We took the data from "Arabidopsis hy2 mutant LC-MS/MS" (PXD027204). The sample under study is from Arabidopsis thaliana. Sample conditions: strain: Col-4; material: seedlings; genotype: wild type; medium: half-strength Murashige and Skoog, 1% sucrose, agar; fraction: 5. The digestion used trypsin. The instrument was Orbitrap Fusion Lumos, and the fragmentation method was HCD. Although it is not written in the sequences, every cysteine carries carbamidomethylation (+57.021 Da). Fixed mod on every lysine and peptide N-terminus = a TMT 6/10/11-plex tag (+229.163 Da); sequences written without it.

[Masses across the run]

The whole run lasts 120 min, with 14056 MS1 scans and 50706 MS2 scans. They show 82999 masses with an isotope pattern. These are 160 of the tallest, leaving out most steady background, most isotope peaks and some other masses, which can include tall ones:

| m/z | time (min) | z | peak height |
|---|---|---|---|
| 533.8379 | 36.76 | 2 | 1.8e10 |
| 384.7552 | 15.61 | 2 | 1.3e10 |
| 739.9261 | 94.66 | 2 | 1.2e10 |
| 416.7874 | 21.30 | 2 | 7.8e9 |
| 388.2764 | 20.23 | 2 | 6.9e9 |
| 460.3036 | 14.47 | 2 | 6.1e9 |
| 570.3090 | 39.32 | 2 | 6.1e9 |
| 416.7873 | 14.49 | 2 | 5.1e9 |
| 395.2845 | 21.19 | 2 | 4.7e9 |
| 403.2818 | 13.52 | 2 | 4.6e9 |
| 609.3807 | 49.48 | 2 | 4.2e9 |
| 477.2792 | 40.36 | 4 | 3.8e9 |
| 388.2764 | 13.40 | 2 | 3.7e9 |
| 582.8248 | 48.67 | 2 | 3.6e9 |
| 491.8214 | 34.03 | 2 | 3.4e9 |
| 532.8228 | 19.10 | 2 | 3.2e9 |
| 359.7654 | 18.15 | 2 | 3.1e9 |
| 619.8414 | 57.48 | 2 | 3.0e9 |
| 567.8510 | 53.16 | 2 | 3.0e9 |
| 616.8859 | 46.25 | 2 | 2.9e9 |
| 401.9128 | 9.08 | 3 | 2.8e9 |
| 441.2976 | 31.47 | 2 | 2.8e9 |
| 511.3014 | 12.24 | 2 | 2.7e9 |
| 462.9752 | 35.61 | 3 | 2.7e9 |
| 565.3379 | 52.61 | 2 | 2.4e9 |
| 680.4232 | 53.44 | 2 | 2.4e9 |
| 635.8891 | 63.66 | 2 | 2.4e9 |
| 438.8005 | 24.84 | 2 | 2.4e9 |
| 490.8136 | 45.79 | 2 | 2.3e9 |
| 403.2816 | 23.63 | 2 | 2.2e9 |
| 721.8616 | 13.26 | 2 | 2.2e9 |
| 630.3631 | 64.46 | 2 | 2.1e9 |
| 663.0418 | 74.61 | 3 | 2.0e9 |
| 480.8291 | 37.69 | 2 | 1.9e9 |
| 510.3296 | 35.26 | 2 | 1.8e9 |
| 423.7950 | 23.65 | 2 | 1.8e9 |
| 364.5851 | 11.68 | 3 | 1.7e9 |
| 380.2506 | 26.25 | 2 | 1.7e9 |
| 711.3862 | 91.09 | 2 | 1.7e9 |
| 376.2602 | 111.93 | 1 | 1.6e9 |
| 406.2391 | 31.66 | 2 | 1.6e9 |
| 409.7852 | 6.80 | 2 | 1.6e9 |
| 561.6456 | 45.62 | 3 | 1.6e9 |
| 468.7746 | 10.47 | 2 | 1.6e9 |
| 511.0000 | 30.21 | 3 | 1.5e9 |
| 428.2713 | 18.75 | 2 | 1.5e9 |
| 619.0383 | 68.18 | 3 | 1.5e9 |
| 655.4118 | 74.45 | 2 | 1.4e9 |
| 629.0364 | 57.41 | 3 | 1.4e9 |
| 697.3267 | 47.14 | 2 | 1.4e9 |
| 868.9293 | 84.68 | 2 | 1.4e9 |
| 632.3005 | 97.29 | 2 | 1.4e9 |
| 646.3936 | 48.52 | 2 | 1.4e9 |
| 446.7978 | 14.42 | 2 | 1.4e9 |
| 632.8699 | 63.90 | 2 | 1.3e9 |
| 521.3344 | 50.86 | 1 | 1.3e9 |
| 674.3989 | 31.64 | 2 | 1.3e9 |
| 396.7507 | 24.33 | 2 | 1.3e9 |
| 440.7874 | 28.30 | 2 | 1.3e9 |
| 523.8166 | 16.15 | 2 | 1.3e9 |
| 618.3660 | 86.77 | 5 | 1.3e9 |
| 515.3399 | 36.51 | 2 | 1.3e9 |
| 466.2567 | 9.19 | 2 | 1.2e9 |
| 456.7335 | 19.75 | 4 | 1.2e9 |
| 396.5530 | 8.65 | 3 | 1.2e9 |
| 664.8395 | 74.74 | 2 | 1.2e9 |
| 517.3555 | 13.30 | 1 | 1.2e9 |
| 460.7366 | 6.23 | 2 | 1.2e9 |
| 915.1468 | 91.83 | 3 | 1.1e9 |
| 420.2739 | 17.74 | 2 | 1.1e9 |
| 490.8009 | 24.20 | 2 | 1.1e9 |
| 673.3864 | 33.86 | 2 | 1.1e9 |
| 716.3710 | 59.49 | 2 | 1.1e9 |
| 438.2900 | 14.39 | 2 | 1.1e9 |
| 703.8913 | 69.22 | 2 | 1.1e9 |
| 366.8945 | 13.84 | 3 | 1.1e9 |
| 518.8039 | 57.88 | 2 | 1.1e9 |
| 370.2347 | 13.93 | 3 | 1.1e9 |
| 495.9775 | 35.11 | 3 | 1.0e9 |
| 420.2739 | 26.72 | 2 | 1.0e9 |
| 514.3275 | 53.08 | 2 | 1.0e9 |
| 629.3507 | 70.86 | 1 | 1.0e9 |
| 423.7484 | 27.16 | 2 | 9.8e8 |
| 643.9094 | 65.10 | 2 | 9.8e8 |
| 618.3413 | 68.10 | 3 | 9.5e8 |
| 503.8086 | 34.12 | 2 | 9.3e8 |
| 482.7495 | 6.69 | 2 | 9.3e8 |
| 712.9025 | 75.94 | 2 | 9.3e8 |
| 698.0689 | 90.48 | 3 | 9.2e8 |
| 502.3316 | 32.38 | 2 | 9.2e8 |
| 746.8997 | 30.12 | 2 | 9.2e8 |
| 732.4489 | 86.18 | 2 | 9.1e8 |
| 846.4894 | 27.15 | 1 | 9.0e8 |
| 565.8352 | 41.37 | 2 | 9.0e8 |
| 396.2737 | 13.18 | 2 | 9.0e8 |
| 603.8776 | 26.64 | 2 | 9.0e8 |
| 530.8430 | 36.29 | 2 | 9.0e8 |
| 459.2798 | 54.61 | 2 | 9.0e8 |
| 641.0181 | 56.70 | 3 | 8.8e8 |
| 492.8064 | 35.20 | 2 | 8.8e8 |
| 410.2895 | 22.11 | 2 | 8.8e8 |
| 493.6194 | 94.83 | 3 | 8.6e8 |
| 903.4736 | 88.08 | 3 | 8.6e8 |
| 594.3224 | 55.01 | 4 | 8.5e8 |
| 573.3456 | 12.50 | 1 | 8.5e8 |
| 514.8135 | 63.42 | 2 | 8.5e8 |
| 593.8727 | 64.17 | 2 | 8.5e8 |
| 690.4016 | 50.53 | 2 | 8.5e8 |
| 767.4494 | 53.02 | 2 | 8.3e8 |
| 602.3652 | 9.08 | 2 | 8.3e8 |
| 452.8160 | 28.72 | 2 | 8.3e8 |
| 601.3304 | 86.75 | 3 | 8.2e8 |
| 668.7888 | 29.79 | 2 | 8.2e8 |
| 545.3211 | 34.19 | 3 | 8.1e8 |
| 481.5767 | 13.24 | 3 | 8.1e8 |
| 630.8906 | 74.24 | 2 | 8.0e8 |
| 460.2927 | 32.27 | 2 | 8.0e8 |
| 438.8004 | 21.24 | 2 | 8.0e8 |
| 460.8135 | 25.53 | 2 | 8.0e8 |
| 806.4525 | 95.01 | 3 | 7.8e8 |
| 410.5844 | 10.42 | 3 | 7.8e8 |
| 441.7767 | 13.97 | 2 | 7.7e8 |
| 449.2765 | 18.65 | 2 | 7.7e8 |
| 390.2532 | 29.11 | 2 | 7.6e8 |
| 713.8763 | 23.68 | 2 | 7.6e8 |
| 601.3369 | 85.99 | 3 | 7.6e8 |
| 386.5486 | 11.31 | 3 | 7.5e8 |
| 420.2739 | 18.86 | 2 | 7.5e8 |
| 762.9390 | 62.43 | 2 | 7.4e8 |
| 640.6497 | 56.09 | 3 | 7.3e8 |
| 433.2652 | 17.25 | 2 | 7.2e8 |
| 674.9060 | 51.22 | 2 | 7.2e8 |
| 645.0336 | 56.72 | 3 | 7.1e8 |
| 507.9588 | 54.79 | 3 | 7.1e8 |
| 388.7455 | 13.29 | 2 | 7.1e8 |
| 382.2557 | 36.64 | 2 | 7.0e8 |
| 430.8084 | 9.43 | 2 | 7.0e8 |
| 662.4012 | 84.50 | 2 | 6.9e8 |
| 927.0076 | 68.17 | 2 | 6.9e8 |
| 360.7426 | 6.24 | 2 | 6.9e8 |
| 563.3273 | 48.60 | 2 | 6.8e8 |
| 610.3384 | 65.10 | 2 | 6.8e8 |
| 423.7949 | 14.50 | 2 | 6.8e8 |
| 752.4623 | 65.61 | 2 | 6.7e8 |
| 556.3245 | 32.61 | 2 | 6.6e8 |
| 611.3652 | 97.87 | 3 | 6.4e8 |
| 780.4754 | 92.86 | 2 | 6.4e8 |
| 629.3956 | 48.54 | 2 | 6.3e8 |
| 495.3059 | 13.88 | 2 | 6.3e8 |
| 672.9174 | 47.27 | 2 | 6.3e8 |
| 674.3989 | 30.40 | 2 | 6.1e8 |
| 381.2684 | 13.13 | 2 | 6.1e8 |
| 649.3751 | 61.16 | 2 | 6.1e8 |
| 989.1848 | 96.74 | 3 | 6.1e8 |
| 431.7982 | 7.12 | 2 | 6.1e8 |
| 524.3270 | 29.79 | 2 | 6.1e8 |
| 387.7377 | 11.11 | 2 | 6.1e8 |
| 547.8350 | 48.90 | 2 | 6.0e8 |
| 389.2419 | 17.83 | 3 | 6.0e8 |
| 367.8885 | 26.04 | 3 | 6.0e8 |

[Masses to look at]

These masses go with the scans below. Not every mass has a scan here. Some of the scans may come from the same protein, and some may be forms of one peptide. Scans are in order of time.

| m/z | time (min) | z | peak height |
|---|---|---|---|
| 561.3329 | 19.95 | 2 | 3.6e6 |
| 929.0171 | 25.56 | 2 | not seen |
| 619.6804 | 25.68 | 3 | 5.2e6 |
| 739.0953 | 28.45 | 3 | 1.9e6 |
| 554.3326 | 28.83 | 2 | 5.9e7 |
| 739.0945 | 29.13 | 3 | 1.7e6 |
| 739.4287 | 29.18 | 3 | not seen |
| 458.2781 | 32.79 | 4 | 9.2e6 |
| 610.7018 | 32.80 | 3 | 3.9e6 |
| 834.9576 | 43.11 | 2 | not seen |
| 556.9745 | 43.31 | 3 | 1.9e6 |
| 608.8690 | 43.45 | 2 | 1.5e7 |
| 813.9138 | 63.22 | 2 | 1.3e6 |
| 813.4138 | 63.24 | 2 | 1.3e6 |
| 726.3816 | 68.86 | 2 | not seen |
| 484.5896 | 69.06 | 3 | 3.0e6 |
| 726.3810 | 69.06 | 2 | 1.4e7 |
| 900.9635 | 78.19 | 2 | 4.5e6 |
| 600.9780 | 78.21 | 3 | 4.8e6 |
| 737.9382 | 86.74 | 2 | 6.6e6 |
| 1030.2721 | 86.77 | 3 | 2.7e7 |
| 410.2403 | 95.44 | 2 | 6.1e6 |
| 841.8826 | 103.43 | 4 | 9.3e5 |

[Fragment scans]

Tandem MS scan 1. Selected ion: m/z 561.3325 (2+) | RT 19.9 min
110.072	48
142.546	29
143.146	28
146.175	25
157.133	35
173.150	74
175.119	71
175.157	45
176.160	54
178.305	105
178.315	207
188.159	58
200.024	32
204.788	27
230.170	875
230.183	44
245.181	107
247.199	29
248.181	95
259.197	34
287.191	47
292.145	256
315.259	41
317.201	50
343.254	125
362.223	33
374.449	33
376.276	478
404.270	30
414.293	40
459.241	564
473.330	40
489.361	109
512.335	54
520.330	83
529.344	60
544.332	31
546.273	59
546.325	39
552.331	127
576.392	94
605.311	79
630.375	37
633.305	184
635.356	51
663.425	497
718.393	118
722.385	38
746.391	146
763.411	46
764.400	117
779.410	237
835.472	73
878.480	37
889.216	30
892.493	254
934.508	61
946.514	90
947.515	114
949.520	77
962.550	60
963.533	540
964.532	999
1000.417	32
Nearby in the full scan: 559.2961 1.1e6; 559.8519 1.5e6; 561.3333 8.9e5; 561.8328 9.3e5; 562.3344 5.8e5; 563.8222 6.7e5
Rank 1: GGDSSLK, secure
Fragment annotation:
110.072	48	?
142.546	29	?
143.146	28	?
146.175	25	?
157.133	35	?
173.150	74	?
175.119	71	?
175.157	45	?
176.160	54	?
178.305	105	?
178.315	207	?
188.159	58	?
200.024	32	?
204.788	27	?
230.170	875	intact tag
230.183	44	?
245.181	107	?
247.199	29	?
248.181	95	?
259.197	34	a1
287.191	47	b1
292.145	256	?
315.259	41	?
317.201	50	?
343.254	125	?
362.223	33	?
374.449	33	?
376.276	478	y1
404.270	30	?
414.293	40	?
459.241	564	b3
473.330	40	?
489.361	109	y2
512.335	54	?
520.330	83	?
529.344	60	?
544.332	31	?
546.273	59	b4
546.325	39	?
552.331	127	p-18^2+
576.392	94	y3
605.311	79	a5
630.375	37	?
633.305	184	b5
635.356	51	?
663.425	497	y4
718.393	118	a6
722.385	38	?
746.391	146	b6
763.411	46	?
764.400	117	?
779.410	237	?
835.472	73	y6
878.480	37	?
889.216	30	?
892.493	254	?
934.508	61	?
946.514	90	?
947.515	114	?
949.520	77	?
962.550	60	?
963.533	540	?
964.532	999	?
1000.417	32	?

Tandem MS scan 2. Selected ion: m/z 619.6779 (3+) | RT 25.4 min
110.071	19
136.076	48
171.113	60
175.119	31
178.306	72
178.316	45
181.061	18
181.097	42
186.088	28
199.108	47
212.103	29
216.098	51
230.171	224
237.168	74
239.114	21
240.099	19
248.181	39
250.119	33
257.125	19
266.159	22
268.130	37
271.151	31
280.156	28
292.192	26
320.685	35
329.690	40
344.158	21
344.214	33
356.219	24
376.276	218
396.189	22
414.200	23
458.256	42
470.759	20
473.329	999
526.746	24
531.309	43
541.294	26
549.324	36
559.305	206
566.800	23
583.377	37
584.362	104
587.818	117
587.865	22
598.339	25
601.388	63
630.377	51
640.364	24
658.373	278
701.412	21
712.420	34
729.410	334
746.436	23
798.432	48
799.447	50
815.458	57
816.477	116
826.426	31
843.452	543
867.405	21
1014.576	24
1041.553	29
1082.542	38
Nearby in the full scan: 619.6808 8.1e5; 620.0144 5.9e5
Rank 1: NNTVANPTSQQPK, secure
Fragment annotation:
110.071	19	?
136.076	48	?
171.113	60	VA internal
175.119	31	?
178.306	72	?
178.316	45	?
181.061	18	?
181.097	42	PT-18 internal
186.088	28	AN internal
199.108	47	PT internal
212.103	29	NP internal
216.098	51	NT internal
230.171	224	intact tag
237.168	74	y2^2+
239.114	21	?
240.099	19	?
248.181	39	?
250.119	33	?
257.125	19	QQ internal
266.159	22	?
268.130	37	?
271.151	31	?
280.156	28	?
292.192	26	?
320.685	35	?
329.690	40	?
344.158	21	SQQ internal
344.214	33	b1
356.219	24	?
376.276	218	y1
396.189	22	?
414.200	23	PTSQ internal
458.256	42	b2
470.759	20	?
473.329	999	y2
526.746	24	?
531.309	43	a3
541.294	26	b3-18
549.324	36	?
559.305	206	b3
566.800	23	?
583.377	37	y3-18
584.362	104	y3-17
587.818	117	?
587.865	22	?
598.339	25	?
601.388	63	y3
630.377	51	a4
640.364	24	b4-18
658.373	278	b4
701.412	21	a5
712.420	34	y4-17
729.410	334	b5
746.436	23	?
798.432	48	?
799.447	50	y5-17
815.458	57	a6
816.477	116	y5
826.426	31	b6-17
843.452	543	b6
867.405	21	?
1014.576	24	y7
1041.553	29	b8
1082.542	38	?

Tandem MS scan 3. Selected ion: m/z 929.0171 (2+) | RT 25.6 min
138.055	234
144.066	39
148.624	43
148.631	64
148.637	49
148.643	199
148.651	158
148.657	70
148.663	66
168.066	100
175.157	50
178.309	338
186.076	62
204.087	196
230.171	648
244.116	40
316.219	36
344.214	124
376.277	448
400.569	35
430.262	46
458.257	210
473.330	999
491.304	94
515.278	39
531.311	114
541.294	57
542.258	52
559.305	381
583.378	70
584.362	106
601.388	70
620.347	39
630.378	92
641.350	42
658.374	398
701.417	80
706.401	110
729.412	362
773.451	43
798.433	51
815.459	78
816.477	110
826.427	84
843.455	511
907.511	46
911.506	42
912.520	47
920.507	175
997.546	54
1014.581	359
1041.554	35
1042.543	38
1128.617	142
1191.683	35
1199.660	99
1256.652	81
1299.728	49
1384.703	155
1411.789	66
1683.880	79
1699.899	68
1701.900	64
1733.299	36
Same neutral mass as scan 2, at another charge and at about the same time. Shared peaks include scan 2's b5, b6, b8, y1, y2, y3, y5 and y7.
Rank 1: NNTVANPTSQQPK, secure
Fragment annotation:
138.055	234	?
144.066	39	?
148.624	43	?
148.631	64	?
148.637	49	?
148.643	199	?
148.651	158	?
148.657	70	?
148.663	66	?
168.066	100	?
175.157	50	?
178.309	338	?
186.076	62	?
204.087	196	?
230.171	648	intact tag
244.116	40	?
316.219	36	a1
344.214	124	b1
376.277	448	y1
400.569	35	?
430.262	46	a2
458.257	210	b2
473.330	999	y2
491.304	94	?
515.278	39	?
531.311	114	a3
541.294	57	b3-18
542.258	52	PTSQQ internal
559.305	381	b3
583.378	70	y3-18
584.362	106	y3-17
601.388	70	y3
620.347	39	?
630.378	92	a4
641.350	42	b4-17
658.374	398	b4
701.417	80	a5
706.401	110	?
729.412	362	b5
773.451	43	?
798.433	51	?
815.459	78	a6
816.477	110	y5
826.427	84	b6-17
843.455	511	b6
907.511	46	?
911.506	42	?
912.520	47	?
920.507	175	p-17^2+
997.546	54	y7-17
1014.581	359	y7
1041.554	35	b8
1042.543	38	?
1128.617	142	y8
1191.683	35	?
1199.660	99	y9
1256.652	81	b10
1299.728	49	?
1384.703	155	b11
1411.789	66	?
1683.880	79	?
1699.899	68	?
1701.900	64	?
1733.299	36	?

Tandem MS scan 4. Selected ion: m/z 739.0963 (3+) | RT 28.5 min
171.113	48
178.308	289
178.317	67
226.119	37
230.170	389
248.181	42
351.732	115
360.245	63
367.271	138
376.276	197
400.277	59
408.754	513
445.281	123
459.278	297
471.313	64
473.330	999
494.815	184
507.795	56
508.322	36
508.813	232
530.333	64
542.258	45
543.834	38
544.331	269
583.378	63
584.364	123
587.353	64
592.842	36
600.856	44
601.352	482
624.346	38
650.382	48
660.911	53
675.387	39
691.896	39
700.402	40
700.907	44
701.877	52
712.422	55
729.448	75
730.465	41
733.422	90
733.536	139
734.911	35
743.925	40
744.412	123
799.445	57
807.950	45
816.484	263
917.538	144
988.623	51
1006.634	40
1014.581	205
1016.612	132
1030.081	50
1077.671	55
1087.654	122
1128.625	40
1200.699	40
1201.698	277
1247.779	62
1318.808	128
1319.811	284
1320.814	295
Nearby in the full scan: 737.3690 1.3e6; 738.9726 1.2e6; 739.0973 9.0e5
Against scan 3, the neutral mass is about 358.25 Da heavier. Recurring here: scan 3's y1, y2, y7 and y8. Moved by the same mass: that scan's b4 to 1016.612 (b5 here), b5 to 1087.654 (b6 here), b6 to 1201.698 (b7 here).
Rank 1: KN[+0.9840]NTVANPTSQQPK, favoured; KNN[+0.9840]TVANPTSQQPK, outside chance
Positional isomers that this scan does not fully resolve.
Fragment annotation for the first candidate:
171.113	48	VA internal
178.308	289	?
178.317	67	?
226.119	37	QP internal
230.170	389	intact tag
248.181	42	?
351.732	115	b2^2+
360.245	63	?
367.271	138	?
376.276	197	y1
400.277	59	?
408.754	513	b3^2+
445.281	123	?
459.278	297	b4^2+
471.313	64	?
473.330	999	y2
494.815	184	?
507.795	56	y7^2+
508.322	36	?
508.813	232	b5^2+
530.333	64	?
542.258	45	PTSQQ internal
543.834	38	?
544.331	269	b6^2+
583.378	63	y3-18
584.364	123	y3-17
587.353	64	?
592.842	36	b7-17^2+
600.856	44	?
601.352	482	b7^2+
624.346	38	?
650.382	48	?
660.911	53	?
675.387	39	?
691.896	39	b9-17^2+
700.402	40	b9^2+
700.907	44	b9^2+ iso1
701.877	52	?
712.422	55	y4-17
729.448	75	y4
730.465	41	?
733.422	90	p-17^3+
733.536	139	?
734.911	35	b10-18^2+
743.925	40	b10^2+
744.412	123	?
799.445	57	?
807.950	45	b11^2+
816.484	263	?
917.538	144	?
988.623	51	a5
1006.634	40	?
1014.581	205	y7
1016.612	132	b5
1030.081	50	?
1077.671	55	?
1087.654	122	b6
1128.625	40	y8
1200.699	40	?
1201.698	277	b7
1247.779	62	?
1318.808	128	?
1319.811	284	?
1320.814	295	?

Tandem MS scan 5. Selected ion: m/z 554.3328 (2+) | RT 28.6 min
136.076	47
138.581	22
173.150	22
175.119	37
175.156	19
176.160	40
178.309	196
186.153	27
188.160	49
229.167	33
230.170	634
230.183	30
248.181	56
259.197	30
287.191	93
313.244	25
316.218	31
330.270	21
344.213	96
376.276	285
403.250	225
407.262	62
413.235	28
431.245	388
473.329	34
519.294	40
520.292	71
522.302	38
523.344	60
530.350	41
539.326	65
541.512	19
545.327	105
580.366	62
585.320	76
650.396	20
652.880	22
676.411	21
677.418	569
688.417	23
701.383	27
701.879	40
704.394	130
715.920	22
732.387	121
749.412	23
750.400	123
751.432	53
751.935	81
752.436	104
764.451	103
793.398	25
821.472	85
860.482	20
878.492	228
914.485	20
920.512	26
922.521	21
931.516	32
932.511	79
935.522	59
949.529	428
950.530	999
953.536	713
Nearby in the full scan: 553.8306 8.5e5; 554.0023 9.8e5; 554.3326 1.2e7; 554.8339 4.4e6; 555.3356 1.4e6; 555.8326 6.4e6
Rank 1: GGSPGFK, secure
Fragment annotation:
136.076	47	?
138.581	22	?
173.150	22	?
175.119	37	?
175.156	19	?
176.160	40	?
178.309	196	?
186.153	27	?
188.160	49	?
229.167	33	?
230.170	634	intact tag
230.183	30	?
248.181	56	?
259.197	30	a1
287.191	93	b1
313.244	25	?
316.218	31	a2
330.270	21	?
344.213	96	b2
376.276	285	y1
403.250	225	a3
407.262	62	?
413.235	28	b3-18
431.245	388	b3
473.329	34	?
519.294	40	?
520.292	71	?
522.302	38	?
523.344	60	y2
530.350	41	?
539.326	65	?
541.512	19	?
545.327	105	p-18^2+
580.366	62	y3
585.320	76	b5
650.396	20	?
652.880	22	?
676.411	21	?
677.418	569	y4
688.417	23	?
701.383	27	?
701.879	40	?
704.394	130	a6
715.920	22	?
732.387	121	b6
749.412	23	?
750.400	123	?
751.432	53	?
751.935	81	?
752.436	104	?
764.451	103	y5
793.398	25	?
821.472	85	y6
860.482	20	?
878.492	228	?
914.485	20	?
920.512	26	?
922.521	21	?
931.516	32	?
932.511	79	?
935.522	59	?
949.529	428	?
950.530	999	?
953.536	713	?

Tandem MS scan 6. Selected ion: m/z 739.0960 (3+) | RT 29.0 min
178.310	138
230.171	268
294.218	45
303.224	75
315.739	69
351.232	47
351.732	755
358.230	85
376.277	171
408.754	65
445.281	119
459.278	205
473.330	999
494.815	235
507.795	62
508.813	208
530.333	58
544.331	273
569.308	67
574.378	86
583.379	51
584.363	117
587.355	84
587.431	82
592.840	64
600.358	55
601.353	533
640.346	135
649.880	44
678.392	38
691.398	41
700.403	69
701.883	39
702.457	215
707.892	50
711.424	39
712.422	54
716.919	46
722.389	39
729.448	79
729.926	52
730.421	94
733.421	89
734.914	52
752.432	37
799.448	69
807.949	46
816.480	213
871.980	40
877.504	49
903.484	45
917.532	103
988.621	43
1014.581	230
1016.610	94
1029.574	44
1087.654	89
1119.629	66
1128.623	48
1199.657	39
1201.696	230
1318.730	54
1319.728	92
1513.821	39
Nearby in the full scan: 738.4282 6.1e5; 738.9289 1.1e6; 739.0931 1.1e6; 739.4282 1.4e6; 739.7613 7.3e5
Compared with scan 3, this peptide measures about 358.25 Da heavier. Shared peaks include that scan's y1, y2, y5, y7, y8 and y9. Moved by the same mass: that scan's b1 to 702.457 (b2 here), b4 to 1016.610 (b5 here), b5 to 1087.654 (b6 here), b6 to 1201.696 (b7 here).
Rank 1: KN[+0.9840]NTVANPTSQQPK, secure
Fragment annotation:
178.310	138	?
230.171	268	intact tag
294.218	45	b1^2+
303.224	75	?
315.739	69	?
351.232	47	?
351.732	755	b2^2+
358.230	85	?
376.277	171	y1
408.754	65	b3^2+
445.281	119	?
459.278	205	b4^2+
473.330	999	y2
494.815	235	?
507.795	62	y7^2+
508.813	208	b5^2+
530.333	58	?
544.331	273	b6^2+
569.308	67	?
574.378	86	?
583.379	51	y3-18
584.363	117	y3-17
587.355	84	?
587.431	82	b1
592.840	64	b7-17^2+
600.358	55	?
601.353	533	b7^2+
640.346	135	?
649.880	44	b8^2+
678.392	38	?
691.398	41	b9-18^2+
700.403	69	b9^2+
701.883	39	?
702.457	215	b2
707.892	50	?
711.424	39	?
712.422	54	y4-17
716.919	46	?
722.389	39	?
729.448	79	y4
729.926	52	?
730.421	94	?
733.421	89	p-17^3+
734.914	52	b10-18^2+
752.432	37	?
799.448	69	y5-17
807.949	46	b11^2+
816.480	213	y5
871.980	40	b12^2+
877.504	49	?
903.484	45	?
917.532	103	?
988.621	43	a5
1014.581	230	y7
1016.610	94	b5
1029.574	44	?
1087.654	89	b6
1119.629	66	?
1128.623	48	y8
1199.657	39	y9
1201.696	230	b7
1318.730	54	?
1319.728	92	?
1513.821	39	y12

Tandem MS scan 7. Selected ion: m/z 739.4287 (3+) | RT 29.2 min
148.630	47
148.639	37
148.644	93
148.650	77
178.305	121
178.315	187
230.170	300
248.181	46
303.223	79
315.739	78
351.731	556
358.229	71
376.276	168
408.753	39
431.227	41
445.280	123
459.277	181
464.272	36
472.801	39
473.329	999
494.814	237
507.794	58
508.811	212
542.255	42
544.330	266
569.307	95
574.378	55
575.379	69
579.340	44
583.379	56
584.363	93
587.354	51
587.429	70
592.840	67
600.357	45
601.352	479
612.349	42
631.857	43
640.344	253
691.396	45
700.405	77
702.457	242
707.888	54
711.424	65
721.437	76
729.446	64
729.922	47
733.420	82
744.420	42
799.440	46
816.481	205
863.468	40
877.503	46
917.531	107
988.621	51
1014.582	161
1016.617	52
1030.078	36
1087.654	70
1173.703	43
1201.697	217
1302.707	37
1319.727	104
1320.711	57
Rank 1: KN[+0.9840]NTVANPTSQQPK as its M+1 isotope, probable
Fragment annotation:
148.630	47	?
148.639	37	?
148.644	93	?
148.650	77	?
178.305	121	?
178.315	187	?
230.170	300	intact tag
248.181	46	?
303.223	79	?
315.739	78	?
351.731	556	b2^2+
358.229	71	?
376.276	168	y1
408.753	39	b3^2+
431.227	41	?
445.280	123	?
459.277	181	b4^2+
464.272	36	?
472.801	39	?
473.329	999	y2
494.814	237	?
507.794	58	y7^2+
508.811	212	b5^2+
542.255	42	PTSQQ internal
544.330	266	b6^2+
569.307	95	?
574.378	55	?
575.379	69	?
579.340	44	?
583.379	56	y3-18
584.363	93	y3-17
587.354	51	?
587.429	70	b1
592.840	67	b7-17^2+
600.357	45	?
601.352	479	b7^2+
612.349	42	?
631.857	43	?
640.344	253	?
691.396	45	b9-18^2+
700.405	77	b9^2+
702.457	242	b2
707.888	54	?
711.424	65	?
721.437	76	?
729.446	64	y4
729.922	47	?
733.420	82	p-17^3+
744.420	42	?
799.440	46	?
816.481	205	y5
863.468	40	b12-17^2+
877.503	46	?
917.531	107	?
988.621	51	a5
1014.582	161	y7
1016.617	52	b5
1030.078	36	?
1087.654	70	b6
1173.703	43	a7
1201.697	217	b7
1302.707	37	?
1319.727	104	?
1320.711	57	?

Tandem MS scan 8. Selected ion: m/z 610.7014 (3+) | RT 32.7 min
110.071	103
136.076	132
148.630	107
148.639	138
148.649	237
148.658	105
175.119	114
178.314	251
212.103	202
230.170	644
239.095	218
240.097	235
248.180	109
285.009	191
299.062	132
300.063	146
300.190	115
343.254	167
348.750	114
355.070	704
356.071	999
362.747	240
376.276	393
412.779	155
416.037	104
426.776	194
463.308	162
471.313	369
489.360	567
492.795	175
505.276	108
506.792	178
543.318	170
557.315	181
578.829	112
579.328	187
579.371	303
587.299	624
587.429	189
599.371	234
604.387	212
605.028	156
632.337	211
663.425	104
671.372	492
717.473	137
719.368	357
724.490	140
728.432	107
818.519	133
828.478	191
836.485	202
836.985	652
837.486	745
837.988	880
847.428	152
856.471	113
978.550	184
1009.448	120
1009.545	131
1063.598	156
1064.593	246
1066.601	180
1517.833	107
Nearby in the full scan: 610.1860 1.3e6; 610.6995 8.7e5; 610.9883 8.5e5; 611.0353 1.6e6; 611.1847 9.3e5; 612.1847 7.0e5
Rank 1: KHQCTIDLK, secure
Fragment annotation:
110.071	103	imm. H
136.076	132	?
148.630	107	?
148.639	138	?
148.649	237	?
148.658	105	?
175.119	114	?
178.314	251	?
212.103	202	?
230.170	644	intact tag
239.095	218	?
240.097	235	?
248.180	109	?
285.009	191	?
299.062	132	?
300.063	146	?
300.190	115	?
343.254	167	?
348.750	114	?
355.070	704	?
356.071	999	?
362.747	240	b2^2+
376.276	393	y1
412.779	155	?
416.037	104	?
426.776	194	b3^2+
463.308	162	?
471.313	369	?
489.360	567	y2
492.795	175	?
505.276	108	?
506.792	178	b4^2+
543.318	170	?
557.315	181	b5^2+
578.829	112	?
579.328	187	?
579.371	303	?
587.299	624	?
587.429	189	b1
599.371	234	?
604.387	212	y3
605.028	156	p-17^3+
632.337	211	?
663.425	104	?
671.372	492	b7^2+
717.473	137	y4
719.368	357	?
724.490	140	b2
728.432	107	?
818.519	133	y5
828.478	191	?
836.485	202	?
836.985	652	?
837.486	745	?
837.988	880	?
847.428	152	?
856.471	113	?
978.550	184	y6
1009.448	120	?
1009.545	131	?
1063.598	156	?
1064.593	246	?
1066.601	180	?
1517.833	107	?
Likely interfering peptide: LQQQEQQSGASELR (3+, m/z 610.99): y1 at 175.119; b2 at 471.313; b3 at 599.371; y6 at 632.337; y7 at 719.368; y8 at 847.428; b5 at 856.471

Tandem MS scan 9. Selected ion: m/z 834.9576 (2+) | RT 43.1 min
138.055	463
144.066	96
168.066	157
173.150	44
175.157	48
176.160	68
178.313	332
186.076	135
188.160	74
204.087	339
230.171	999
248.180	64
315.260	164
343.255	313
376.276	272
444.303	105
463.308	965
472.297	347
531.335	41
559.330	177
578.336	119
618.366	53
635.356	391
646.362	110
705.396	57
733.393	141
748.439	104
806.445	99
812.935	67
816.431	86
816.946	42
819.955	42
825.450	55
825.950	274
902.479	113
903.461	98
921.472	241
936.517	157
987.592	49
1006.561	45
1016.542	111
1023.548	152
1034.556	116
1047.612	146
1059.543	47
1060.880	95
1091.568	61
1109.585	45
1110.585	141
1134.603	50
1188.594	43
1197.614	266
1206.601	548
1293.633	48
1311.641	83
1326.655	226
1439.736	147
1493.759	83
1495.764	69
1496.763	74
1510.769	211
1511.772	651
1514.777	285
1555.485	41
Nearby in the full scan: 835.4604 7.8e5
Rank 1: LESSSTSIGDSK, secure
Fragment annotation:
138.055	463	?
144.066	96	?
168.066	157	?
173.150	44	?
175.157	48	?
176.160	68	?
178.313	332	?
186.076	135	?
188.160	74	?
204.087	339	?
230.171	999	intact tag
248.180	64	?
315.260	164	a1
343.255	313	b1
376.276	272	y1
444.303	105	a2
463.308	965	y2
472.297	347	b2
531.335	41	a3
559.330	177	b3
578.336	119	y3
618.366	53	a4
635.356	391	y4
646.362	110	b4
705.396	57	a5
733.393	141	b5
748.439	104	y5
806.445	99	?
812.935	67	?
816.431	86	b6-18
816.946	42	?
819.955	42	?
825.450	55	?
825.950	274	p-18^2+
902.479	113	?
903.461	98	b7-18
921.472	241	b7
936.517	157	y7
987.592	49	?
1006.561	45	a8
1016.542	111	b8-18
1023.548	152	y8
1034.556	116	b8
1047.612	146	?
1059.543	47	?
1060.880	95	?
1091.568	61	b9
1109.585	45	?
1110.585	141	y9
1134.603	50	?
1188.594	43	b10-18
1197.614	266	y10
1206.601	548	b10
1293.633	48	b11
1311.641	83	?
1326.655	226	y11
1439.736	147	?
1493.759	83	?
1495.764	69	?
1496.763	74	?
1510.769	211	?
1511.772	651	?
1514.777	285	?
1555.485	41	?

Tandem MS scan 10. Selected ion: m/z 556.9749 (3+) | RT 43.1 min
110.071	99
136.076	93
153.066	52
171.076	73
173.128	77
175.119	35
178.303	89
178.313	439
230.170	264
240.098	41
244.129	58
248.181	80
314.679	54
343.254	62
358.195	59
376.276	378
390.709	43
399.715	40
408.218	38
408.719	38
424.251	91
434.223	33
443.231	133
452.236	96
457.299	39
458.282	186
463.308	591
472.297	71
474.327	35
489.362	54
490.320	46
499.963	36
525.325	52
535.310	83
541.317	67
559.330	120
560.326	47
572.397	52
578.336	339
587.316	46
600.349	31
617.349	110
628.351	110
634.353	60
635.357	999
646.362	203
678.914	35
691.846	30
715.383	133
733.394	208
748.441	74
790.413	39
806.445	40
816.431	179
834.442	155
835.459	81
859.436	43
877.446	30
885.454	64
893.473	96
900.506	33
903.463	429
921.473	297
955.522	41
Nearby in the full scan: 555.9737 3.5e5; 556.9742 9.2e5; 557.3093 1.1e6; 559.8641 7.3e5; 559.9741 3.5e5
Same neutral mass as scan 9, in a different charge state and at about the same time. The peaks in common include that scan's b4, b5, b7, y1, y2, y3, y4 and y5.
Rank 1: LESSSTSIGDSK, secure
Fragment annotation:
110.071	99	?
136.076	93	?
153.066	52	?
171.076	73	?
173.128	77	?
175.119	35	?
178.303	89	?
178.313	439	?
230.170	264	intact tag
240.098	41	?
244.129	58	?
248.181	80	?
314.679	54	?
343.254	62	b1
358.195	59	?
376.276	378	y1
390.709	43	?
399.715	40	?
408.218	38	?
408.719	38	?
424.251	91	?
434.223	33	?
443.231	133	?
452.236	96	?
457.299	39	?
458.282	186	?
463.308	591	y2
472.297	71	b2
474.327	35	?
489.362	54	?
490.320	46	?
499.963	36	?
525.325	52	?
535.310	83	?
541.317	67	b3-18
559.330	120	b3
560.326	47	y3-18
572.397	52	?
578.336	339	y3
587.316	46	?
600.349	31	?
617.349	110	y4-18
628.351	110	b4-18
634.353	60	?
635.357	999	y4
646.362	203	b4
678.914	35	?
691.846	30	?
715.383	133	b5-18
733.394	208	b5
748.441	74	y5
790.413	39	?
806.445	40	a6
816.431	179	b6-18
834.442	155	b6
835.459	81	?
859.436	43	?
877.446	30	?
885.454	64	?
893.473	96	?
900.506	33	?
903.463	429	b7-18
921.473	297	b7
955.522	41	?

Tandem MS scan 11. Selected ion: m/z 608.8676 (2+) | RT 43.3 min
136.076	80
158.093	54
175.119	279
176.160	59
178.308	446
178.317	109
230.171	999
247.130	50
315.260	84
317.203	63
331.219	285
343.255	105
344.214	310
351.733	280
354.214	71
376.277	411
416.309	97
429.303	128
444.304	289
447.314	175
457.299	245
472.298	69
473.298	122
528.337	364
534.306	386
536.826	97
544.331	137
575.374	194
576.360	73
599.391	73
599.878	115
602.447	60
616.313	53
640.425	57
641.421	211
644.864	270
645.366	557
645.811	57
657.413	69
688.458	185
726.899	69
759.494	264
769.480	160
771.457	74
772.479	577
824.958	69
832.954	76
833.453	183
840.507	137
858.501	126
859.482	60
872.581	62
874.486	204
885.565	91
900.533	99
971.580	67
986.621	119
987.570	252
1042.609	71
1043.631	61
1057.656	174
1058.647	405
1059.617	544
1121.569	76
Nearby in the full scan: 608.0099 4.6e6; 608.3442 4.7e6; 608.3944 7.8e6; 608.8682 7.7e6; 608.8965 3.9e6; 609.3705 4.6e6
Rank 1: SQVINSLAR, probable
Fragment annotation:
136.076	80	?
158.093	54	y1-17
175.119	279	y1
176.160	59	?
178.308	446	?
178.317	109	?
230.171	999	intact tag
247.130	50	?
315.260	84	?
317.203	63	b1
331.219	285	?
343.255	105	?
344.214	310	?
351.733	280	?
354.214	71	?
376.277	411	?
416.309	97	?
429.303	128	?
444.304	289	?
447.314	175	?
457.299	245	?
472.298	69	?
473.298	122	?
528.337	364	?
534.306	386	?
536.826	97	?
544.331	137	b3
575.374	194	?
576.360	73	?
599.391	73	?
599.878	115	?
602.447	60	?
616.313	53	?
640.425	57	?
641.421	211	?
644.864	270	?
645.366	557	?
645.811	57	?
657.413	69	b4
688.458	185	?
726.899	69	?
759.494	264	?
769.480	160	?
771.457	74	b5
772.479	577	y7
824.958	69	?
832.954	76	?
833.453	183	?
840.507	137	?
858.501	126	b6
859.482	60	?
872.581	62	?
874.486	204	?
885.565	91	?
900.533	99	y8
971.580	67	b7
986.621	119	?
987.570	252	?
1042.609	71	b8
1043.631	61	?
1057.656	174	?
1058.647	405	?
1059.617	544	?
1121.569	76	?
Likely interfering peptide: NIALQAK (2+, m/z 608.40): y1 at 376.277; y2 at 447.314; b2 at 457.299; b3 at 528.337; y3 at 575.374; b4 at 641.421; y4 at 688.458; y5 at 759.494; b5 at 769.480; y6 at 872.581

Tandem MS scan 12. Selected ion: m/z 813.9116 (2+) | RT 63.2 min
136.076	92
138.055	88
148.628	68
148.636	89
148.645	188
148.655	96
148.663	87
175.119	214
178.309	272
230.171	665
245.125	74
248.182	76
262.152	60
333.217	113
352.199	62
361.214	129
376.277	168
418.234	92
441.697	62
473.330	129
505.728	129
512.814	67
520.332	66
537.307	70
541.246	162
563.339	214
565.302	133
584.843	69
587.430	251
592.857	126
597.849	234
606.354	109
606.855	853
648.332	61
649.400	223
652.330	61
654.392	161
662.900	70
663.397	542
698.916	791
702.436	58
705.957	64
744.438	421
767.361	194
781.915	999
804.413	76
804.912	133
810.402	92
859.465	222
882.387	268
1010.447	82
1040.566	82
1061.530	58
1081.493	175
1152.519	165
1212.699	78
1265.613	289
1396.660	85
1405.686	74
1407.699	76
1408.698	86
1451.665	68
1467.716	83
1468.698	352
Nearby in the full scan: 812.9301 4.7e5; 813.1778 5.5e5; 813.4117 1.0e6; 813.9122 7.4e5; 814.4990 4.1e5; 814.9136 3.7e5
Rank 1: MGFSDDQAALVSR as its M+1 isotope, secure
Fragment annotation:
136.076	92	?
138.055	88	?
148.628	68	?
148.636	89	?
148.645	188	?
148.655	96	?
148.663	87	?
175.119	214	y1
178.309	272	?
230.171	665	intact tag
245.125	74	y2-17
248.182	76	?
262.152	60	y2
333.217	113	a1
352.199	62	?
361.214	129	b1
376.277	168	?
418.234	92	b2
441.697	62	?
473.330	129	?
505.728	129	?
512.814	67	?
520.332	66	?
537.307	70	a3
541.246	162	?
563.339	214	?
565.302	133	b3
584.843	69	?
587.430	251	?
592.857	126	?
597.849	234	?
606.354	109	?
606.855	853	?
648.332	61	?
649.400	223	?
652.330	61	b4
654.392	161	?
662.900	70	?
663.397	542	?
698.916	791	?
702.436	58	?
705.957	64	?
744.438	421	y7
767.361	194	b5
781.915	999	?
804.413	76	p-18^2+
804.912	133	p-18^2+ iso1
810.402	92	?
859.465	222	y8
882.387	268	b6
1010.447	82	b7
1040.566	82	?
1061.530	58	y10
1081.493	175	b8
1152.519	165	b9
1212.699	78	?
1265.613	289	b10
1396.660	85	?
1405.686	74	?
1407.699	76	?
1408.698	86	?
1451.665	68	?
1467.716	83	?
1468.698	352	?

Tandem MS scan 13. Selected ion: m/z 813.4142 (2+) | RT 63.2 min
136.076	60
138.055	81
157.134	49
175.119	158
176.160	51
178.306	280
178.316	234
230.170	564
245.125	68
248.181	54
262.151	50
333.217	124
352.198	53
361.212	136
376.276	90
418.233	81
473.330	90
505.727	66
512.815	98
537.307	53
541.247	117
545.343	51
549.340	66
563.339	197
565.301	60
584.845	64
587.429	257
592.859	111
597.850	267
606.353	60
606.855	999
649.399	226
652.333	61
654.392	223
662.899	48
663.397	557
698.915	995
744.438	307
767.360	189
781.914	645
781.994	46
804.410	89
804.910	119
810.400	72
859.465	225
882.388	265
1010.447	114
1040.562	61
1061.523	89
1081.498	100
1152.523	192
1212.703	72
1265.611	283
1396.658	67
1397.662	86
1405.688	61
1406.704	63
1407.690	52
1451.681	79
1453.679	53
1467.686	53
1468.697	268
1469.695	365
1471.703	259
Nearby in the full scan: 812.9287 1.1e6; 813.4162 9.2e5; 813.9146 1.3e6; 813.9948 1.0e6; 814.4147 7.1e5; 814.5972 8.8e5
Rank 1: MGFSDDQAALVSR, secure
Fragment annotation:
136.076	60	?
138.055	81	?
157.134	49	?
175.119	158	y1
176.160	51	?
178.306	280	?
178.316	234	?
230.170	564	intact tag
245.125	68	y2-17
248.181	54	?
262.151	50	y2
333.217	124	a1
352.198	53	?
361.212	136	b1
376.276	90	?
418.233	81	b2
473.330	90	?
505.727	66	?
512.815	98	?
537.307	53	a3
541.247	117	?
545.343	51	y5
549.340	66	?
563.339	197	?
565.301	60	b3
584.845	64	?
587.429	257	?
592.859	111	?
597.850	267	?
606.353	60	?
606.855	999	?
649.399	226	?
652.333	61	b4
654.392	223	?
662.899	48	?
663.397	557	?
698.915	995	?
744.438	307	y7
767.360	189	b5
781.914	645	?
781.994	46	?
804.410	89	p-18^2+
804.910	119	p-18^2+ iso1
810.400	72	?
859.465	225	y8
882.388	265	b6
1010.447	114	b7
1040.562	61	?
1061.523	89	y10
1081.498	100	?
1152.523	192	b9
1212.703	72	?
1265.611	283	b10
1396.658	67	?
1397.662	86	?
1405.688	61	?
1406.704	63	?
1407.690	52	?
1451.681	79	?
1453.679	53	?
1467.686	53	?
1468.697	268	?
1469.695	365	?
1471.703	259	?

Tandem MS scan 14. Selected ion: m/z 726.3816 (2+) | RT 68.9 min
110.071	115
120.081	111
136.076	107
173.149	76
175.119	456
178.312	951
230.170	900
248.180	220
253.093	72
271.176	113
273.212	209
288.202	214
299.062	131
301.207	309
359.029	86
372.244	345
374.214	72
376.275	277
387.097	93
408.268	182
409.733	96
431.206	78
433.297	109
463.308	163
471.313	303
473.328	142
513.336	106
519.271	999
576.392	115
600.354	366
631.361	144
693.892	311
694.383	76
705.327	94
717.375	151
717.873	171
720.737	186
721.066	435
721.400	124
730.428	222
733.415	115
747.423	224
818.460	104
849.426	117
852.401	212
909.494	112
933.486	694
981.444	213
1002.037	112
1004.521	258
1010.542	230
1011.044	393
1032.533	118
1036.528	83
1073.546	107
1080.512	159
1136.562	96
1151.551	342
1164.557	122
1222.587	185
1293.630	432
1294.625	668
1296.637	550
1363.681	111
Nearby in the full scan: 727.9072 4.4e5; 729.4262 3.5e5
Rank 1: AAVEFADACLR, secure
Fragment annotation:
110.071	115	?
120.081	111	imm. F
136.076	107	?
173.149	76	?
175.119	456	y1
178.312	951	?
230.170	900	intact tag
248.180	220	?
253.093	72	?
271.176	113	y2-17
273.212	209	a1
288.202	214	y2
299.062	131	?
301.207	309	b1
359.029	86	?
372.244	345	b2
374.214	72	?
376.275	277	?
387.097	93	?
408.268	182	?
409.733	96	?
431.206	78	y3-17
433.297	109	?
463.308	163	?
471.313	303	b3
473.328	142	?
513.336	106	?
519.271	999	y4
576.392	115	?
600.354	366	b4
631.361	144	?
693.892	311	?
694.383	76	?
705.327	94	y6
717.375	151	p-18^2+
717.873	171	p-18^2+ iso1
720.737	186	?
721.066	435	?
721.400	124	?
730.428	222	?
733.415	115	?
747.423	224	b5
818.460	104	b6
849.426	117	?
852.401	212	y7
909.494	112	?
933.486	694	b7
981.444	213	y8
1002.037	112	?
1004.521	258	b8
1010.542	230	?
1011.044	393	?
1032.533	118	?
1036.528	83	?
1073.546	107	?
1080.512	159	y9
1136.562	96	a9
1151.551	342	y10
1164.557	122	b9
1222.587	185	?
1293.630	432	?
1294.625	668	?
1296.637	550	?
1363.681	111	?

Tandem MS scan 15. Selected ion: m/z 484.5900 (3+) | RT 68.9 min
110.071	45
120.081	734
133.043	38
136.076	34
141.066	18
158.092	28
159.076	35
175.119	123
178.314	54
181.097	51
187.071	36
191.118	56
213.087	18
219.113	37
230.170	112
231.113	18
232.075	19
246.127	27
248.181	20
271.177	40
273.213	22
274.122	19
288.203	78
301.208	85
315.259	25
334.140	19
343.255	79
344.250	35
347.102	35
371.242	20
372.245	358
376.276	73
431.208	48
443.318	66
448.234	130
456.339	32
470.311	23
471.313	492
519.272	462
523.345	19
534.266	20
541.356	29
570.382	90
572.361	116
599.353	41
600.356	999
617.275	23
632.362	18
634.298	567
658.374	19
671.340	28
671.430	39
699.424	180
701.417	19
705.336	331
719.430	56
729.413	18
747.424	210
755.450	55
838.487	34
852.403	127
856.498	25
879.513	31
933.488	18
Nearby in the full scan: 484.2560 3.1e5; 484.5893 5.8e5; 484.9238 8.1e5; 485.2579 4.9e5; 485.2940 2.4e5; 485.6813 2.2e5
Same neutral mass as scan 14, in a different charge state and at about the same time. The peaks in common include that scan's b4, b5, b7, y1, y2, y4, y6 and y7.
Rank 1: AAVEFADACLR, secure
Fragment annotation:
110.071	45	?
120.081	734	imm. F
133.043	38	imm. C(cam)
136.076	34	?
141.066	18	?
158.092	28	y1-17
159.076	35	AD-28 internal
175.119	123	y1
178.314	54	?
181.097	51	?
187.071	36	AD internal
191.118	56	FA-28 internal
213.087	18	?
219.113	37	FA internal
230.170	112	intact tag
231.113	18	?
232.075	19	AC internal
246.127	27	CL-28 internal
248.181	20	?
271.177	40	y2-17
273.213	22	a1
274.122	19	CL internal
288.203	78	y2
301.208	85	b1
315.259	25	?
334.140	19	FAD internal
343.255	79	?
344.250	35	a2
347.102	35	DAC internal
371.242	20	?
372.245	358	b2
376.276	73	?
431.208	48	y3-17
443.318	66	a3
448.234	130	y3
456.339	32	?
470.311	23	?
471.313	492	b3
519.272	462	y4
523.345	19	?
534.266	20	?
541.356	29	?
570.382	90	?
572.361	116	a4
599.353	41	?
600.356	999	b4
617.275	23	y5-17
632.362	18	?
634.298	567	y5
658.374	19	?
671.340	28	?
671.430	39	?
699.424	180	?
701.417	19	?
705.336	331	y6
719.430	56	a5
729.413	18	b5-18
747.424	210	b5
755.450	55	?
838.487	34	?
852.403	127	y7
856.498	25	?
879.513	31	?
933.488	18	b7

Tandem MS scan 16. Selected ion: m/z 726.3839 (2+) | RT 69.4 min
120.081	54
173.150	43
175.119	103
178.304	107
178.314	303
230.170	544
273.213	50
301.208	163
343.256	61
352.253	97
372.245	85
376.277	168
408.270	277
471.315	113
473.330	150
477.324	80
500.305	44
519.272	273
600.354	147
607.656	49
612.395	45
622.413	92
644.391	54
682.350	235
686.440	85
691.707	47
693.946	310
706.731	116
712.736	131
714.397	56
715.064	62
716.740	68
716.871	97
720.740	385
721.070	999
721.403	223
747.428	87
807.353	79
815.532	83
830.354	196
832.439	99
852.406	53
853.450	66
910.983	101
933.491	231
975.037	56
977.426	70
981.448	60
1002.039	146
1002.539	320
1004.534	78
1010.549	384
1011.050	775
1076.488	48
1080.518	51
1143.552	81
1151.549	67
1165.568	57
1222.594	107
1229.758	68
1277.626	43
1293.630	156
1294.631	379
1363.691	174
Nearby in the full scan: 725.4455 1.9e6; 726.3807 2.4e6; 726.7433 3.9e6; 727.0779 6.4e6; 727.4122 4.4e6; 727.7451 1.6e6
The same precursor as scan 14. Recurring here: that scan's b7, b8, y1, y4, y7, y8, y9 and y10.
Rank 1: AAVEFADACLR, secure
Fragment annotation:
120.081	54	imm. F
173.150	43	?
175.119	103	y1
178.304	107	?
178.314	303	?
230.170	544	intact tag
273.213	50	a1
301.208	163	b1
343.256	61	?
352.253	97	?
372.245	85	b2
376.277	168	?
408.270	277	?
471.315	113	b3
473.330	150	?
477.324	80	?
500.305	44	?
519.272	273	y4
600.354	147	b4
607.656	49	?
612.395	45	?
622.413	92	?
644.391	54	?
682.350	235	?
686.440	85	?
691.707	47	?
693.946	310	?
706.731	116	?
712.736	131	?
714.397	56	?
715.064	62	?
716.740	68	?
716.871	97	?
720.740	385	?
721.070	999	?
721.403	223	?
747.428	87	b5
807.353	79	?
815.532	83	?
830.354	196	?
832.439	99	?
852.406	53	y7
853.450	66	?
910.983	101	?
933.491	231	b7
975.037	56	?
977.426	70	?
981.448	60	y8
1002.039	146	?
1002.539	320	?
1004.534	78	b8
1010.549	384	?
1011.050	775	?
1076.488	48	?
1080.518	51	y9
1143.552	81	?
1151.549	67	y10
1165.568	57	?
1222.594	107	?
1229.758	68	?
1277.626	43	?
1293.630	156	?
1294.631	379	?
1363.691	174	?

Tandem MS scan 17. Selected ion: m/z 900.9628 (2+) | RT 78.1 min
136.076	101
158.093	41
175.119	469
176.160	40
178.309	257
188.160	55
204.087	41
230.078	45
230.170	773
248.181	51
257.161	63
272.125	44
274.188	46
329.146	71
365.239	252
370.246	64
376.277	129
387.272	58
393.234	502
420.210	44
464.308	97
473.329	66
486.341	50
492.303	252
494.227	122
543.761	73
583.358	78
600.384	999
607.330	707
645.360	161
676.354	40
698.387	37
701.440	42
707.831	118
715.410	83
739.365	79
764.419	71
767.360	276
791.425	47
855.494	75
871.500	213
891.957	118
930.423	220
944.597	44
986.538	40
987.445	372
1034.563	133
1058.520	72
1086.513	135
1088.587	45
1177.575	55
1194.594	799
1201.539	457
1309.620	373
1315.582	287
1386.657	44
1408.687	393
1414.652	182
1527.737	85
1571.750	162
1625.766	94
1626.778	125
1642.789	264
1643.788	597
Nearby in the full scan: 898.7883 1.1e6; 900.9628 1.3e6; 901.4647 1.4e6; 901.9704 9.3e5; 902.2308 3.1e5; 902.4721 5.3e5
Rank 1: YVDCYGVDNVLVR, secure
Fragment annotation:
136.076	101	imm. Y
158.093	41	y1-17
175.119	469	y1
176.160	40	?
178.309	257	?
188.160	55	?
204.087	41	?
230.078	45	DN internal
230.170	773	intact tag
248.181	51	?
257.161	63	y2-17
272.125	44	GVD internal
274.188	46	y2
329.146	71	VDN internal
365.239	252	a1
370.246	64	y3-17
376.277	129	?
387.272	58	y3
393.234	502	b1
420.210	44	?
464.308	97	a2
473.329	66	?
486.341	50	y4
492.303	252	b2
494.227	122	?
543.761	73	?
583.358	78	y5-17
600.384	999	y5
607.330	707	b3
645.360	161	?
676.354	40	?
698.387	37	y6-17
701.440	42	?
707.831	118	?
715.410	83	y6
739.365	79	a4
764.419	71	?
767.360	276	b4
791.425	47	?
855.494	75	?
871.500	213	y8
891.957	118	p-18^2+
930.423	220	b5
944.597	44	?
986.538	40	?
987.445	372	b6
1034.563	133	y9
1058.520	72	a7
1086.513	135	b7
1088.587	45	?
1177.575	55	y10-17
1194.594	799	y10
1201.539	457	b8
1309.620	373	y11
1315.582	287	b9
1386.657	44	a10
1408.687	393	y12
1414.652	182	b10
1527.737	85	b11
1571.750	162	?
1625.766	94	?
1626.778	125	?
1642.789	264	?
1643.788	597	?

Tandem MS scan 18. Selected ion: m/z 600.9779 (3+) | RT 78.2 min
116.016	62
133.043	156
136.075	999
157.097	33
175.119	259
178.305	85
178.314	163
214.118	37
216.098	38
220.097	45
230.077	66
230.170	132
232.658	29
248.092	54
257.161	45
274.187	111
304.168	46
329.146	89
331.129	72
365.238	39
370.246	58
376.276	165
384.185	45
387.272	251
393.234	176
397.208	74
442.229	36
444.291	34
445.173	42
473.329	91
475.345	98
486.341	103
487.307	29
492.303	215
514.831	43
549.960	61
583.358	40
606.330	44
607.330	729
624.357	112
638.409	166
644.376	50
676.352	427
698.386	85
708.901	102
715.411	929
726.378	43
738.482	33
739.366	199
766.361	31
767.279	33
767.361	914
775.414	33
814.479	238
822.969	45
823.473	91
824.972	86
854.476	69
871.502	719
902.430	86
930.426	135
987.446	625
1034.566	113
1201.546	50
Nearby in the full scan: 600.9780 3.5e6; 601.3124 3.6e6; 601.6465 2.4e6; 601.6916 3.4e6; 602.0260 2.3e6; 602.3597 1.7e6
The same neutral mass as scan 17, in a different charge state and at about the same time. Shared peaks include scan 17's b8, y1, y2, y3, y4, y6, y8 and y9.
Rank 1: YVDCYGVDNVLVR, secure
Fragment annotation:
116.016	62	?
133.043	156	imm. C(cam)
136.075	999	imm. Y
157.097	33	GV internal
175.119	259	y1
178.305	85	?
178.314	163	?
214.118	37	NV internal
216.098	38	?
220.097	45	?
230.077	66	DN internal
230.170	132	intact tag
232.658	29	?
248.092	54	?
257.161	45	y2-17
274.187	111	y2
304.168	46	?
329.146	89	VDN internal
331.129	72	?
365.238	39	a1
370.246	58	y3-17
376.276	165	?
384.185	45	?
387.272	251	y3
393.234	176	b1
397.208	74	?
442.229	36	DNVL internal
444.291	34	?
445.173	42	?
473.329	91	?
475.345	98	?
486.341	103	y4
487.307	29	?
492.303	215	b2
514.831	43	?
549.960	61	?
583.358	40	y5-17
606.330	44	?
607.330	729	b3
624.357	112	?
638.409	166	?
644.376	50	?
676.352	427	?
698.386	85	y6-17
708.901	102	?
715.411	929	y6
726.378	43	?
738.482	33	?
739.366	199	a4
766.361	31	?
767.279	33	?
767.361	914	b4
775.414	33	?
814.479	238	y7
822.969	45	?
823.473	91	?
824.972	86	?
854.476	69	y8-17
871.502	719	y8
902.430	86	a5
930.426	135	b5
987.446	625	b6
1034.566	113	y9
1201.546	50	b8

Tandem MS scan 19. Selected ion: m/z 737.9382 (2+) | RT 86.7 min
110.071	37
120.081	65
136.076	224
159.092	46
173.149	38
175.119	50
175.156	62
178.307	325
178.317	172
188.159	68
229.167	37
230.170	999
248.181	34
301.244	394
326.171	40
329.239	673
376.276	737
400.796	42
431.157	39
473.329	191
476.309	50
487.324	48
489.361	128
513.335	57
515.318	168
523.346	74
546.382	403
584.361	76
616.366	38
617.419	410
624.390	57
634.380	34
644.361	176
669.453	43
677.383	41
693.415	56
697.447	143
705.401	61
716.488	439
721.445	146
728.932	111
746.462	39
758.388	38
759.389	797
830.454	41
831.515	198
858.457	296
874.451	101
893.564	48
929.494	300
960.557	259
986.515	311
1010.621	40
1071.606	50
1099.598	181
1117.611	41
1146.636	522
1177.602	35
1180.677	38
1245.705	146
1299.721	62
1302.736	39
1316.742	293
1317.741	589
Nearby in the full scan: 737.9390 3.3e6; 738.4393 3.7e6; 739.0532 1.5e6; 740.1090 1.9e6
Rank 1: VWEDVAGIK, secure
Fragment annotation:
110.071	37	?
120.081	65	?
136.076	224	?
159.092	46	imm. W
173.149	38	?
175.119	50	?
175.156	62	?
178.307	325	?
178.317	172	?
188.159	68	?
229.167	37	?
230.170	999	intact tag
248.181	34	?
301.244	394	a1
326.171	40	?
329.239	673	b1
376.276	737	y1
400.796	42	?
431.157	39	WED internal
473.329	191	?
476.309	50	?
487.324	48	a2
489.361	128	y2
513.335	57	?
515.318	168	b2
523.346	74	?
546.382	403	y3
584.361	76	?
616.366	38	a3
617.419	410	y4
624.390	57	?
634.380	34	?
644.361	176	b3
669.453	43	?
677.383	41	?
693.415	56	?
697.447	143	?
705.401	61	?
716.488	439	y5
721.445	146	?
728.932	111	p-18^2+
746.462	39	?
758.388	38	?
759.389	797	b4
830.454	41	?
831.515	198	y6
858.457	296	b5
874.451	101	?
893.564	48	?
929.494	300	b6
960.557	259	y7
986.515	311	b7
1010.621	40	?
1071.606	50	a8
1099.598	181	b8
1117.611	41	?
1146.636	522	y8
1177.602	35	?
1180.677	38	?
1245.705	146	?
1299.721	62	?
1302.736	39	?
1316.742	293	?
1317.741	589	?

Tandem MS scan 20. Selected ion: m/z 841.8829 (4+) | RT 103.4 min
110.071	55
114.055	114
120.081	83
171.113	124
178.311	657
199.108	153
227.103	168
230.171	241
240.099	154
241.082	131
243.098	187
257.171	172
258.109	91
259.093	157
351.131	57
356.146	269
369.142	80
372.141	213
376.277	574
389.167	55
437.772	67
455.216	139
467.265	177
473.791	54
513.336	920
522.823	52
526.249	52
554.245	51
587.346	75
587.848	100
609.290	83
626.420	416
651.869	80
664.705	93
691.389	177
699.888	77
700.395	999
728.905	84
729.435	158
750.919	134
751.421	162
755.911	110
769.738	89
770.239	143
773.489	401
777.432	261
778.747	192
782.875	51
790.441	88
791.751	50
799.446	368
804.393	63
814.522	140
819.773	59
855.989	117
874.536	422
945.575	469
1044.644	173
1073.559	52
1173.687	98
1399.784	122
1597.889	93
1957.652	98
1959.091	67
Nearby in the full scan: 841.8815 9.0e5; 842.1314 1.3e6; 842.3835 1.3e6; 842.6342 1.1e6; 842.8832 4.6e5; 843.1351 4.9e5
Rank 1: no peptide assigned

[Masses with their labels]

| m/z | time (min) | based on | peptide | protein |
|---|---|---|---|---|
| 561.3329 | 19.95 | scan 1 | GGDSSLK | hypothetical protein (A0A7G2FJ62) |
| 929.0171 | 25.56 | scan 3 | NNTVANPTSQQPK | DDI1 |
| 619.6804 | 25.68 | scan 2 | NNTVANPTSQQPK | DDI1 |
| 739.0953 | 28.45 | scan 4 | KN[+0.9840]NTVANPTSQQPK (site uncertain) | DDI1 |
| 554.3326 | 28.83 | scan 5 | GGSPGFK | PMDH1 |
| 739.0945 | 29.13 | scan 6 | KN[+0.9840]NTVANPTSQQPK | DDI1 |
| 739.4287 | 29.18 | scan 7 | KN[+0.9840]NTVANPTSQQPK as its M+1 isotope | DDI1 |
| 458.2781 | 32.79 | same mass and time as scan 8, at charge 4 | KHQCTIDLK | DDI1 |
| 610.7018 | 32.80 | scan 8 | KHQCTIDLK | DDI1 |
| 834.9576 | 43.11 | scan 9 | LESSSTSIGDSK | AT4G16770 protein (C0Z2M1) |
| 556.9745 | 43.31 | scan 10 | LESSSTSIGDSK | AT4G16770 protein (C0Z2M1) |
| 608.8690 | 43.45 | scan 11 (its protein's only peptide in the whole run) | SQVINSLAR | Exocyst subunit Exo70 family protein (A0A7G2FNS0) (rests on one peptide) |
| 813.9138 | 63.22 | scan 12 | MGFSDDQAALVSR as its M+1 isotope | hypothetical protein (A0A7G2FJ62) |
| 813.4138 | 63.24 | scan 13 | MGFSDDQAALVSR | hypothetical protein (A0A7G2FJ62) |
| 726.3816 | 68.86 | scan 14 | AAVEFADACLR | PMDH1 |
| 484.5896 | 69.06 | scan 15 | AAVEFADACLR | PMDH1 |
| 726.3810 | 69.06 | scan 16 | AAVEFADACLR | PMDH1 |
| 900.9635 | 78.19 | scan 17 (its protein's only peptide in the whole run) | YVDCYGVDNVLVR | GLCNAC1PUT1 (or a close relative) (rests on one peptide) |
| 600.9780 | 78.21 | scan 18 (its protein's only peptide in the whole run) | YVDCYGVDNVLVR | GLCNAC1PUT1 (or a close relative) (rests on one peptide) |
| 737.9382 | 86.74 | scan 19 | VWEDVAGIK | AT4G16770 protein (C0Z2M1) |
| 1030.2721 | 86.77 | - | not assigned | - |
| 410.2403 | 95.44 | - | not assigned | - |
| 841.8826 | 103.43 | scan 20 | not assigned | - |

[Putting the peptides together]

- Scans 1, 12 and 13: 2 peptides of hypothetical protein (AT9943_LOCUS23146, A0A7G2FJ62). These scans cover residues 330-342 and 595-601 of its 614 residues.
- Scans 2, 3, 4, 6, 7 and 8: 3 peptides of Protein DNA-DAMAGE INDUCIBLE 1 (DDI1, Q1EBV4). These scans cover residues 295-303 and 353-366 of its 414 residues.
- Scans 5, 14, 15 and 16: 2 peptides of Malate dehydrogenase 1, peroxisomal (PMDH1, O82399). These scans cover residues 38-44 and 272-282 of its 354 residues.
- Scans 9, 10 and 19: 2 peptides of AT4G16770 protein (At4g16770, C0Z2M1). These scans cover residues 93-104 and 230-238 of its 331 residues.